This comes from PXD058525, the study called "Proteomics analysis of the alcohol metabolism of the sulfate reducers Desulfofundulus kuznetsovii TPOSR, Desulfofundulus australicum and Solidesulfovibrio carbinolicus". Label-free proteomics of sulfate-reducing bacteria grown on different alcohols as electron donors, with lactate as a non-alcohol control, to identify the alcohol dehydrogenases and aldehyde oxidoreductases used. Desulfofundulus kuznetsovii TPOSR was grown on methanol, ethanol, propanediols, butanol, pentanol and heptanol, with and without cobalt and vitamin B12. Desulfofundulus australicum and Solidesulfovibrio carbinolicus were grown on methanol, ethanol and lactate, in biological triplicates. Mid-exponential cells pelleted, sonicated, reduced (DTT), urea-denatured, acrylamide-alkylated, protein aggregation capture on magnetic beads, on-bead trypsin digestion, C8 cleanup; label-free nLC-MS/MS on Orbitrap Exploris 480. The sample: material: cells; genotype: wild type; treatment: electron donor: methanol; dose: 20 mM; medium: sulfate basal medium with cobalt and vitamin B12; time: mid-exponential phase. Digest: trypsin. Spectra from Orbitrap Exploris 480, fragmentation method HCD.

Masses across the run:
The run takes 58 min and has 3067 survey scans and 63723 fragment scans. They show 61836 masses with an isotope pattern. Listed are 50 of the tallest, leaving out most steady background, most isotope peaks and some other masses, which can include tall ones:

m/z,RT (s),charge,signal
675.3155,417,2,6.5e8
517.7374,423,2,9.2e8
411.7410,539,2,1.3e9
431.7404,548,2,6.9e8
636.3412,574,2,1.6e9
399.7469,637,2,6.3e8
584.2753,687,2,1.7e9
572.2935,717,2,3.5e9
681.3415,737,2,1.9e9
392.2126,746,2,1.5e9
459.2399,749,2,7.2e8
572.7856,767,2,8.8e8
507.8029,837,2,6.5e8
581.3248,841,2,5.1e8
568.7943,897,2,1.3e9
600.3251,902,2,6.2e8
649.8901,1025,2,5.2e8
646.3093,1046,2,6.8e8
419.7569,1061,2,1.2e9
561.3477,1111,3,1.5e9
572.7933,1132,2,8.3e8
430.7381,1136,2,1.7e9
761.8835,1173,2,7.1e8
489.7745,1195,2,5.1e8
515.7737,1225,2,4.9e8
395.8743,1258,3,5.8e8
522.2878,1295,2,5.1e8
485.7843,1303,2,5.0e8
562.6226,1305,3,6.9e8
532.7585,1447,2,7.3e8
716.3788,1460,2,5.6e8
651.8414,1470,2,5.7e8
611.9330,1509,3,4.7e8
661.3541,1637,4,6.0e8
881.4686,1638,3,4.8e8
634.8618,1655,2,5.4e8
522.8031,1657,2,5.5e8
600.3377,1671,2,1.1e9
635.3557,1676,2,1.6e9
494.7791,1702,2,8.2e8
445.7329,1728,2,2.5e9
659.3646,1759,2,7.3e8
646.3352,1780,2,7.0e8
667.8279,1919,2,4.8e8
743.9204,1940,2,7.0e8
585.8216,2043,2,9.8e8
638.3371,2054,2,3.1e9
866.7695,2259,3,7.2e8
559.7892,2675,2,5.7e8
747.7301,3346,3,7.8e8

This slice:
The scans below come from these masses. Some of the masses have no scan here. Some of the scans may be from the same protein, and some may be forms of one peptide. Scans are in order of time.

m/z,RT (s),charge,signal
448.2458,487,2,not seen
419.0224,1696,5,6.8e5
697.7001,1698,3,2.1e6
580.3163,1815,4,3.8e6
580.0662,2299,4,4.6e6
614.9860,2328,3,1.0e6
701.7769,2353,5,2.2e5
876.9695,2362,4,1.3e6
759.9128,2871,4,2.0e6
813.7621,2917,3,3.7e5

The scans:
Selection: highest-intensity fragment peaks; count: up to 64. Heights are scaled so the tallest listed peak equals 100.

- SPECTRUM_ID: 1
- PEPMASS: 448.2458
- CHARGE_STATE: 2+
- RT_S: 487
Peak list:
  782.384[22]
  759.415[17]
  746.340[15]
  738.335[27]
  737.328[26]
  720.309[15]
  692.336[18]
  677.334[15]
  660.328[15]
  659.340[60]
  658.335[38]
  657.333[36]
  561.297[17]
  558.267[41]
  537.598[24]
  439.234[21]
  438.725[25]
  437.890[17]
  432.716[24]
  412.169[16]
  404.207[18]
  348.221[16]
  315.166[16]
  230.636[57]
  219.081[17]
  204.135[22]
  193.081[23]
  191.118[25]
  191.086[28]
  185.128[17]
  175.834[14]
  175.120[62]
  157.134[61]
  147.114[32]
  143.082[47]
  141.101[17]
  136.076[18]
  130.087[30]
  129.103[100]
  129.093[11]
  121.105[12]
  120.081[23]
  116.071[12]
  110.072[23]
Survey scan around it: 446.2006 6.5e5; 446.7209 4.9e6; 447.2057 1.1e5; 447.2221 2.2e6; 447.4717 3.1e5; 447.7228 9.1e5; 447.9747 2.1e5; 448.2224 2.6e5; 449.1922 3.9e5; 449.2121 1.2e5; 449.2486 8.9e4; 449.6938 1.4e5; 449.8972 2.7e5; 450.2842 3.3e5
What each peak is: none made
Putative peptide: no confident match

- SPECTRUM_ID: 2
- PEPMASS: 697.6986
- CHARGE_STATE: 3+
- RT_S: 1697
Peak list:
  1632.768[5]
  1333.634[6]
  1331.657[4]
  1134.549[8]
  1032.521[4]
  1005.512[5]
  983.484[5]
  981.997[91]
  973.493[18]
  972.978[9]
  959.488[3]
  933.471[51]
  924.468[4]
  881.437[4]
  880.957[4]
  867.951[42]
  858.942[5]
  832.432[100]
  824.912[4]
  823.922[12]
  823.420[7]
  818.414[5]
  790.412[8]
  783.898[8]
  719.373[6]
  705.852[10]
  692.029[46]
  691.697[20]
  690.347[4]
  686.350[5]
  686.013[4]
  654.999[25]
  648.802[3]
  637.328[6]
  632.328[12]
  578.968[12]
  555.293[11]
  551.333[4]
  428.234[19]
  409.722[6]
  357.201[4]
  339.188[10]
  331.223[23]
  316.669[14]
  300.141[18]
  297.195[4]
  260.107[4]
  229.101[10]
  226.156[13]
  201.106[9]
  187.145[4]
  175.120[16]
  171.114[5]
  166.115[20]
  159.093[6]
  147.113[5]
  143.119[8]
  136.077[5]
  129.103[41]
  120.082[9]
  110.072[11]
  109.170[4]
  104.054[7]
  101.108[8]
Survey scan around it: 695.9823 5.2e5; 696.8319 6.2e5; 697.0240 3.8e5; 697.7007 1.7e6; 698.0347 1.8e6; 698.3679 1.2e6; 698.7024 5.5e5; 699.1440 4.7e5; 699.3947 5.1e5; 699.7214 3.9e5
What each peak is:
175.120  y1 +R
331.223  y2 +R
166.115  y2++
632.328  y4 +WD
316.669  y4++
637.328  y10++
705.852  y11++ +H
783.898  y13++ +GV
832.432  y14++ +P
867.951  y15++ +A
578.968  y15+++
933.471  y16++ +M
981.997  y17++ +P
654.999  y17+++
226.156  b2 +KP
357.201  b3 +M
428.234  b4 +A
409.722  b8++
823.420  b15++
823.922  y14-NH3++
858.942  y15-H2O++
924.468  y16-H2O++
972.978  y17-H2O++
973.493  y17-NH3++
339.188  b3-H2O
101.108  a1
691.697  precursor-H2O+++
692.029  precursor-NH3+++
143.119  internal LG-CO
171.114  internal LG
201.106  internal PM-CO
229.101  internal PM
300.141  internal PMA
104.054  M immonium
110.072  H immonium
159.093  W immonium
Putative peptide: KPMAPGVHWLGAVDWDRR
How sure: 99%
Alternatives: n/a
From: MBL fold hydrolase (C3Y92_17855, A0A4P6HS45, Solidesulfovibrio carbinolicus)

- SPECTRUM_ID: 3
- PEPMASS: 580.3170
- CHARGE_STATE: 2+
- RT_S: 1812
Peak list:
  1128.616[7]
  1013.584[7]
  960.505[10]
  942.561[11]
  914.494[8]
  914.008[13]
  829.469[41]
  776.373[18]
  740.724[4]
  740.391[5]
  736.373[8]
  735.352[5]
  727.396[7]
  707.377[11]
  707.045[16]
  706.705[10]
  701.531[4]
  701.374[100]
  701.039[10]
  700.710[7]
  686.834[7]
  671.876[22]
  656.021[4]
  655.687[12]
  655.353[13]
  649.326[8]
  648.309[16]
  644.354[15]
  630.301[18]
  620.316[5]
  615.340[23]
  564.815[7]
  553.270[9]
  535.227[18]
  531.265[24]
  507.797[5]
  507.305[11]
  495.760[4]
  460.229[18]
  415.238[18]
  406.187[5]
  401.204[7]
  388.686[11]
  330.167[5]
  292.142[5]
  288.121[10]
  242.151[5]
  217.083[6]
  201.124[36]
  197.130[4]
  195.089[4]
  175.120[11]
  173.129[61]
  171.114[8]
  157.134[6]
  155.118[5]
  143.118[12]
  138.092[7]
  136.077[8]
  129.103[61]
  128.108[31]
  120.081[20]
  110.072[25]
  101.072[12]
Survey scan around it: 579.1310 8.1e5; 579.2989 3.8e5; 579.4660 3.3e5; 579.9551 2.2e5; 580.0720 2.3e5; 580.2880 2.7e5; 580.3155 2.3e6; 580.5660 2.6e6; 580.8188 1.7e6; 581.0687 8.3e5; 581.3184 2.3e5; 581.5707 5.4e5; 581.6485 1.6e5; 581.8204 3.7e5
What each peak is: none made
Putative peptide: no peptide assigned
Part of the spectrum fits: VTPGHGGEIQLTDALKGLAGNNR, charge 4, m/z 580.32; its peaks: y1 175.120, b2 201.124, y4 460.229, y5 531.265, y7 701.374, y8 829.469, y10 1013.584, y11 1128.616

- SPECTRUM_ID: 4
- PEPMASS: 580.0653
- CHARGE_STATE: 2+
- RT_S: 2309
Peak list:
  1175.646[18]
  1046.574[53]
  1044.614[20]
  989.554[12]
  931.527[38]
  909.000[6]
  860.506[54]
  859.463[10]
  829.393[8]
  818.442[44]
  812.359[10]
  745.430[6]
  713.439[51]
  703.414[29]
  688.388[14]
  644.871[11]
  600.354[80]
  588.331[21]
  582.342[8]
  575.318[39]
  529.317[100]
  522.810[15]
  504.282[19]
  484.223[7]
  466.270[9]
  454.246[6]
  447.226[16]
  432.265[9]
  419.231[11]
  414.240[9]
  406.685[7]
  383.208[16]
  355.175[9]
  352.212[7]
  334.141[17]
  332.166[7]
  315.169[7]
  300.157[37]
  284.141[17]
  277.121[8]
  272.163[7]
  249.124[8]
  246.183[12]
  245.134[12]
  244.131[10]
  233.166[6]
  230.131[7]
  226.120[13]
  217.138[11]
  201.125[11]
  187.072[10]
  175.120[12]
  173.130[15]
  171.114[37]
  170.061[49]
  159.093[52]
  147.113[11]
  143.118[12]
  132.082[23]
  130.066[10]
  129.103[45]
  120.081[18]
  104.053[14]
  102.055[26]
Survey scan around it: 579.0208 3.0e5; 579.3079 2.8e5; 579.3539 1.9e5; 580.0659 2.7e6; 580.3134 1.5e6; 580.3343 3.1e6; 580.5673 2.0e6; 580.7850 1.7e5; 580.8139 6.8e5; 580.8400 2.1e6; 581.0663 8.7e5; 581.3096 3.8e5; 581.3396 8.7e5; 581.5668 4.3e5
What each peak is: none made
Putative peptide: unidentified
Part of the spectrum fits: LGEFIAPWVK, charge 2, m/z 580.34; its peaks: y1 147.113, b2 171.114, y2 246.183, b3 300.157, b4 447.226, y4 529.317, y5 600.354, y6 713.439, y7 860.506

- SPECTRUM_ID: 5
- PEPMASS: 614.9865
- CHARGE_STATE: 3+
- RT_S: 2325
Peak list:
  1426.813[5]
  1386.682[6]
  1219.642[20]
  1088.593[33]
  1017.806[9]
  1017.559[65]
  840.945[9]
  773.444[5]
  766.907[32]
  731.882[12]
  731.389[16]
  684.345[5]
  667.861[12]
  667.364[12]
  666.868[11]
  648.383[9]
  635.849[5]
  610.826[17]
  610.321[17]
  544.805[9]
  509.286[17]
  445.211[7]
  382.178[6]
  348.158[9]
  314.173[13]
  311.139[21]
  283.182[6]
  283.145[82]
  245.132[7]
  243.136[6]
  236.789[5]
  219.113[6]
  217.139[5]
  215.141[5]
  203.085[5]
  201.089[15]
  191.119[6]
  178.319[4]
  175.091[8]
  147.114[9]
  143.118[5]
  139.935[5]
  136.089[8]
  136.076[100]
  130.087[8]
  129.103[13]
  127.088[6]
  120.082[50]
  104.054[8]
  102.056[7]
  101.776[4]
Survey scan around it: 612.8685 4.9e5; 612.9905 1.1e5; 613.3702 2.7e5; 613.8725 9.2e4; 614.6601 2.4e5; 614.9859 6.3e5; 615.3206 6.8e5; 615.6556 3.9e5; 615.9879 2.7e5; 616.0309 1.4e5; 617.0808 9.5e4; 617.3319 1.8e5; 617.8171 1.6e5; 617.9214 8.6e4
What each peak is:
147.114  y1 +K
773.444  y6
1017.559  y8 +PF
509.286  y8++
1088.593  y9 +A
544.805  y9++
1219.642  y10 +M
610.321  y10++
666.868  y11++ +I
731.389  y12++ +E
766.907  y13++ +A
311.139  b2 +YF
382.178  b3 +A
129.103  y1-H2O
130.087  y1-NH3
283.145  a2
175.091  internal MA-CO
191.119  internal FA-CO
201.089  internal AE
203.085  internal MA
215.141  internal EI-CO
217.139  internal IM-CO
219.113  internal FA
243.136  internal EI
245.132  internal IM
314.173  internal AEI
348.158  internal FAE
102.056  E immonium
104.054  M immonium
120.082  F immonium
136.076  Y immonium
610.826  y10++ iso1
667.364  y11++ iso1
667.861  y11++ iso2
Putative peptide: YFAEIMAPFRPMIEK
How sure: 99%
Alternatives: n/a
From: MBL fold hydrolase (C3Y92_17855, A0A4P6HS45, Solidesulfovibrio carbinolicus)

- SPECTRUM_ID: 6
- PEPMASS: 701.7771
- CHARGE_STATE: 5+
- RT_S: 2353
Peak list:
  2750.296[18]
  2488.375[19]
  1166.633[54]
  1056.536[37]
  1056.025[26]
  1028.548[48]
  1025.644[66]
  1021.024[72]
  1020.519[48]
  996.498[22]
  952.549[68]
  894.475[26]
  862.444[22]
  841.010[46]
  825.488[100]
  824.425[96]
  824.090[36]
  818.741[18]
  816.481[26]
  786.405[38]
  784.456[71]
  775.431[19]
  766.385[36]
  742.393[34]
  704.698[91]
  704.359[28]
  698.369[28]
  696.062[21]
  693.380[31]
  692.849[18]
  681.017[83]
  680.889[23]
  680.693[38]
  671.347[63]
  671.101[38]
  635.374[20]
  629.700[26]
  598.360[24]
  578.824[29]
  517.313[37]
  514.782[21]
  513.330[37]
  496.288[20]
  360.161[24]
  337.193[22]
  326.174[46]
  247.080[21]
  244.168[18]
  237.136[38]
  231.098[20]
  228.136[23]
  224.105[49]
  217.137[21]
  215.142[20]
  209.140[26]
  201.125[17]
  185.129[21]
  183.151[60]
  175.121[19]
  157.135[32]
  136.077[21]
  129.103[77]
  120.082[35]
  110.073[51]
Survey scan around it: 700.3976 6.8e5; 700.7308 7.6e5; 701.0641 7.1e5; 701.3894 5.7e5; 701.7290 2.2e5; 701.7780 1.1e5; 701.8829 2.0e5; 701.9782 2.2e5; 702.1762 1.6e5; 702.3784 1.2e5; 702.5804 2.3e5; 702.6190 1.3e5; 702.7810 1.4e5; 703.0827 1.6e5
What each peak is:
175.121  y1 +R
517.313  y5
816.481  y7 +WI
1028.548  y9 +PD
514.782  y9++
578.824  y10++ +K
1020.519  y18++
680.693  y18+++
1056.025  y19++ +A
704.359  y19+++
824.090  y22+++ +DMI
228.136  b2 +NL
825.488  b8
698.369  precursor-NH3^5
326.174  internal PID
360.161  internal IDM
110.073  H immonium
136.077  Y immonium
824.425  y22+++ iso1
1021.024  y18++ iso1
Putative peptide: NLDKLAGLPIDMIAPSHGQVYDKPDWIVAATR
How sure: 90%
Alternatives: n/a
From: MBL fold hydrolase (C3Y92_17855, A0A4P6HS45, Solidesulfovibrio carbinolicus)

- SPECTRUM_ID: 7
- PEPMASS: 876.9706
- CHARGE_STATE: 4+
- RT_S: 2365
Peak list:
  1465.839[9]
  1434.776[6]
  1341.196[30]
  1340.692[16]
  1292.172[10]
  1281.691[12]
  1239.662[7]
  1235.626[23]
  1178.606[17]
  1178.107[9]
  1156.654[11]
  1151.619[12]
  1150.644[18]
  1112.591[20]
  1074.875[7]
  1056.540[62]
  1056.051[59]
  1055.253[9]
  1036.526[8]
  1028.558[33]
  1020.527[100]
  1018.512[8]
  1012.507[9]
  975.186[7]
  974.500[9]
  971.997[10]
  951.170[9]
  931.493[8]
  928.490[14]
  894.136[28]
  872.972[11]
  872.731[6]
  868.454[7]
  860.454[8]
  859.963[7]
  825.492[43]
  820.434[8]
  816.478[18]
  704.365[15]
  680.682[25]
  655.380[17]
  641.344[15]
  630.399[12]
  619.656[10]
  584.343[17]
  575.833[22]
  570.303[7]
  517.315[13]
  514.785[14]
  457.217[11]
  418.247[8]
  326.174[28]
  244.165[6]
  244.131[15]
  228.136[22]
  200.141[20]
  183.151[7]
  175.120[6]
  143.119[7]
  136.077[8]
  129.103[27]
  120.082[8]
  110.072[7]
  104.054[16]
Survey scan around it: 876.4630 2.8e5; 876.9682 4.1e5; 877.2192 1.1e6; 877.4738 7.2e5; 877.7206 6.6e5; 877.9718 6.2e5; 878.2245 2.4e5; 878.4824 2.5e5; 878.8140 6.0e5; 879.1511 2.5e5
Same neutral mass as scan 6, in a different charge state and at about the same time. The peaks in common include scan 6's y1, y5, y7, y9, y9++, y18++, y18+++ and y19+++.
What each peak is:
175.120  y1 +R
418.247  y4 +AAT
517.315  y5 +V
630.399  y6 +I
816.478  y7 +W
931.493  y8 +D
1028.558  y9 +P
514.785  y9++
1156.654  y10 +K
859.963  y15++
928.490  y16++ +H
971.997  y17++ +S
1020.527  y18++ +P
680.682  y18+++
1056.051  y19++ +A
704.365  y19+++
1112.591  y20++ +I
1178.107  y21++ +M
1235.626  y22++ +D
1292.172  y23++ +I
1340.692  y24++ +P
894.136  y24+++
974.500  y27+++ +AGL
228.136  b2 +NL
584.343  b5 +DKL
655.380  b6 +A
825.492  b8 +GL
1150.644  b11 +PID
575.833  b11++
1281.691  b12 +M
641.344  b12++
1465.839  b14 +IA
200.141  a2
244.131  internal DK
326.174  internal PID
457.217  internal PIDM
570.303  internal PIDMI
104.054  M immonium
110.072  H immonium
136.077  Y immonium
1178.606  y21++ iso1
1341.196  y24++ iso1
Putative peptide: NLDKLAGLPIDMIAPSHGQVYDKPDWIVAATR
How sure: 99%
Alternatives: n/a
From: MBL fold hydrolase (C3Y92_17855, A0A4P6HS45, Solidesulfovibrio carbinolicus)

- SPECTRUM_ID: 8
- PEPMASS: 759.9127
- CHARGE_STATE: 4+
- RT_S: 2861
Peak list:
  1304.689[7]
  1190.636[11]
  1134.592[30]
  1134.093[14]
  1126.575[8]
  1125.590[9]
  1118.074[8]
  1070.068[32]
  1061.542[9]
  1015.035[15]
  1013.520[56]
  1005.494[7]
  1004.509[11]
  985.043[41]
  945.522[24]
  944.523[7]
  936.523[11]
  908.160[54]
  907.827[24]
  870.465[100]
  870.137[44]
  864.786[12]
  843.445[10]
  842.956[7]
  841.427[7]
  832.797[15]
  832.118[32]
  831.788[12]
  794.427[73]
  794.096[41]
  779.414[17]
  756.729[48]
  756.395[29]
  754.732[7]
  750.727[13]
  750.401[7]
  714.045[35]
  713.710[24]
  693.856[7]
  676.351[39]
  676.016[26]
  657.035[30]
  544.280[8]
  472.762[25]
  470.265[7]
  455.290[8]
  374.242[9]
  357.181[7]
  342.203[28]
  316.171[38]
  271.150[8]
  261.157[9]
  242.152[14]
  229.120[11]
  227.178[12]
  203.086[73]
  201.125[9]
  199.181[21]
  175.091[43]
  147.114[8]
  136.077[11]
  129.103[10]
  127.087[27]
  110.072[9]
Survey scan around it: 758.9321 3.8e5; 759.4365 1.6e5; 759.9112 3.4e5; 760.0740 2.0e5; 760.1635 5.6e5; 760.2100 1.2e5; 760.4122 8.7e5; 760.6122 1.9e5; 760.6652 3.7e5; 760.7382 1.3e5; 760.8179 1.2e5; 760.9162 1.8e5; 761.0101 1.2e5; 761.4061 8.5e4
What each peak is:
147.114  y1 +K
261.157  y3 +GG
374.242  y4 +L
944.523  y9
472.762  y9++
842.956  y16++
1013.520  y19++ +PED
676.016  y19+++
1070.068  y20++ +L
713.710  y20+++
1134.093  y21++ +Q
756.395  y21+++
1190.636  y22++ +L
794.096  y22+++
831.788  y23+++ +L
1304.689  y24++ +D
870.137  y24+++
907.827  y25+++ +L
945.522  y26+++ +L
203.086  b2 +AM
316.171  b3 +L
544.280  b5 +LD
129.103  y1-H2O
870.465  y8-NH3
1004.509  y19-H2O++
1061.542  y20-NH3++
1125.590  y21-NH3++
175.091  a2
199.181  internal LL-CO
201.125  internal LD-CO
227.178  internal LL
229.120  internal LD
242.152  internal LQ
342.203  internal LLD
357.181  internal AVAD
455.290  internal LLDL
470.265  internal DLLQ
676.351  y19+++ iso1
714.045  y20+++ iso1
756.729  y21+++ iso1
794.427  y22+++ iso1
832.118  y23+++ iso1
908.160  y25+++ iso1
1134.592  y21++ iso1
Putative peptide: AMLLDLLQLPEDRVEAVADGDRLELGGK
How sure: 90%
Alternatives: n/a
From: MBL fold hydrolase (C3Y92_17855, A0A4P6HS45, Solidesulfovibrio carbinolicus)

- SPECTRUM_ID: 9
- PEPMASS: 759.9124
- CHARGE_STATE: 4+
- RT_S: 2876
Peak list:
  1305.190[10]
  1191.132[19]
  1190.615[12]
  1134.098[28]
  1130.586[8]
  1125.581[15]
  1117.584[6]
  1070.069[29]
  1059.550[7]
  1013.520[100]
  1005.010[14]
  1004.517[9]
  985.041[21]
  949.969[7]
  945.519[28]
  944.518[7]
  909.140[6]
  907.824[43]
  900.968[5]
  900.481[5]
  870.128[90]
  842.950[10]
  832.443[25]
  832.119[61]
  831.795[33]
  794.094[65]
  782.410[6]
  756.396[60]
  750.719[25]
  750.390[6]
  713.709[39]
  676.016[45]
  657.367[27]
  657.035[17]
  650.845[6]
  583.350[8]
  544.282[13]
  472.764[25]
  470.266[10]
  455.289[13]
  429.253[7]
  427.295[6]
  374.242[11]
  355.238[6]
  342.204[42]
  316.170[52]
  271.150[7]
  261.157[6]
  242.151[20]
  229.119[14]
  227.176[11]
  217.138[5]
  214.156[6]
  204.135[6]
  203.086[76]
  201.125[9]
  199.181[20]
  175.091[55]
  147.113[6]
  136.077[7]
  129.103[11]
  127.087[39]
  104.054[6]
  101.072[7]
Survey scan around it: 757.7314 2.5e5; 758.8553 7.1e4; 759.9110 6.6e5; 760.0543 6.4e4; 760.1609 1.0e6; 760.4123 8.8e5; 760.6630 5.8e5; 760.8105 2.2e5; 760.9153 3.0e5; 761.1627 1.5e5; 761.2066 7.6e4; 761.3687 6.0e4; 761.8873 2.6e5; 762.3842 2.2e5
The same precursor as scan 8 and at about the same time. The peaks in common include that scan's y20++, y20+++, y21++, y21+++, y22+++, y24+++, y25+++ and y26+++.
What each peak is:
147.113  y1 +K
204.135  y2 +G
261.157  y3 +G
374.242  y4 +L
944.518  y9
472.764  y9++
1059.550  y10 +D
1130.586  y11 +A
650.845  y13++ +AV
842.950  y16++ +RVE
1013.520  y19++ +PED
676.016  y19+++
1070.069  y20++ +L
713.709  y20+++
1134.098  y21++ +Q
756.396  y21+++
794.094  y22+++ +L
870.128  y24+++ +DL
907.824  y25+++ +L
945.519  y26+++ +L
203.086  b2 +AM
316.170  b3 +L
429.253  b4 +L
544.282  b5 +D
657.367  b6 +L
129.103  y1-H2O
1004.517  y19-H2O++
1005.010  y19-NH3++
1125.581  y21-NH3++
175.091  a2
199.181  internal LL-CO
201.125  internal LD-CO
214.156  internal LQ-CO
227.176  internal LL
229.119  internal LD
242.151  internal LQ
342.204  internal LLD
355.238  internal LLQ
455.289  internal LLDL
470.266  internal DLLQ
101.072  Q immonium
104.054  M immonium
Putative peptide: AMLLDLLQLPEDRVEAVADGDRLELGGK
How sure: 99%
Alternatives: n/a
From: MBL fold hydrolase (C3Y92_17855, A0A4P6HS45, Solidesulfovibrio carbinolicus)

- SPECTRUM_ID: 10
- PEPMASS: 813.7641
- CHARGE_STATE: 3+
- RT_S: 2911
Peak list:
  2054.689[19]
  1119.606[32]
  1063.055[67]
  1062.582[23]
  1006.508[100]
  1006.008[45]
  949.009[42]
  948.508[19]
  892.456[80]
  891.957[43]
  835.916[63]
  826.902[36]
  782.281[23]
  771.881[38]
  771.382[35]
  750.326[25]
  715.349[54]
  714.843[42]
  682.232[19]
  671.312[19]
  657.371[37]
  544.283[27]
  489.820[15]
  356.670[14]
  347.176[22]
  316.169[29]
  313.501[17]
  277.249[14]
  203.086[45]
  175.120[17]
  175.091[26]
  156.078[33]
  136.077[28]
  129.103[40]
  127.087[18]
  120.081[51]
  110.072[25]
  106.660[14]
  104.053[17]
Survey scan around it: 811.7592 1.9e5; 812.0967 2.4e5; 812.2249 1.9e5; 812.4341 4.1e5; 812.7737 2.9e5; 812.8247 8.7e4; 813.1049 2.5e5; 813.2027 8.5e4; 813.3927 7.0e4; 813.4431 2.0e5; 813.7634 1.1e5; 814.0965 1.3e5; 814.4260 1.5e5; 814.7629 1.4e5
Against scan 9, this peptide measures about 597.35 Da lighter. The peaks in common include that scan's b2, b3, b5 and b6. Shifted by that mass, divided by the ion's charge: that scan's y9 to 347.176 (y3 here), y19++ to 714.843 (y13++ here), y20++ to 771.382 (y14++ here).
What each peak is:
175.120  y1 +R
347.176  y3 +GD
714.843  y13++
771.382  y14++ +L
891.957  y16++ +LQ
948.508  y17++ +L
1006.008  y18++ +D
203.086  b2 +AM
316.169  b3 +L
544.283  b5 +LD
657.371  b6 +L
826.902  y15-NH3++
175.091  a2
104.053  M immonium
715.349  y13++ iso1
771.881  y14++ iso1
892.456  y16++ iso1
949.009  y17++ iso1
1006.508  y18++ iso1
Putative peptide: AMLLDLLQLPEDRVEAVADGDR
How sure: 90%
Alternatives: n/a
From: MBL fold hydrolase (C3Y92_17855, A0A4P6HS45, Solidesulfovibrio carbinolicus)

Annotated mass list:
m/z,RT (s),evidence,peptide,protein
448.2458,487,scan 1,unassigned,-
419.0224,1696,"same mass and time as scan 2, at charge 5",KPMAPGVHWLGAVDWDRR,MBL fold hydrolase (A0A4P6HS45)
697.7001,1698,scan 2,KPMAPGVHWLGAVDWDRR,MBL fold hydrolase (A0A4P6HS45)
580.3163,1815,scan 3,unassigned,-
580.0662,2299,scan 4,unassigned,-
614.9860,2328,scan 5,YFAEIMAPFRPMIEK,MBL fold hydrolase (A0A4P6HS45)
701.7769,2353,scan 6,NLDKLAGLPIDMIAPSHGQVYDKPDWIVAATR,MBL fold hydrolase (A0A4P6HS45)
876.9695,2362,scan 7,NLDKLAGLPIDMIAPSHGQVYDKPDWIVAATR,MBL fold hydrolase (A0A4P6HS45)
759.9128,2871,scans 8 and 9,AMLLDLLQLPEDRVEAVADGDRLELGGK,MBL fold hydrolase (A0A4P6HS45)
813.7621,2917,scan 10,AMLLDLLQLPEDRVEAVADGDR,MBL fold hydrolase (A0A4P6HS45)

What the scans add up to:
- Scans 2, 5, 6, 7, 8, 9 and 10: 5 peptides of MBL fold hydrolase (C3Y92_17855, A0A4P6HS45, Solidesulfovibrio carbinolicus). These scans cover residues 4-21, 106-133 and 189-235 of its 396 residues.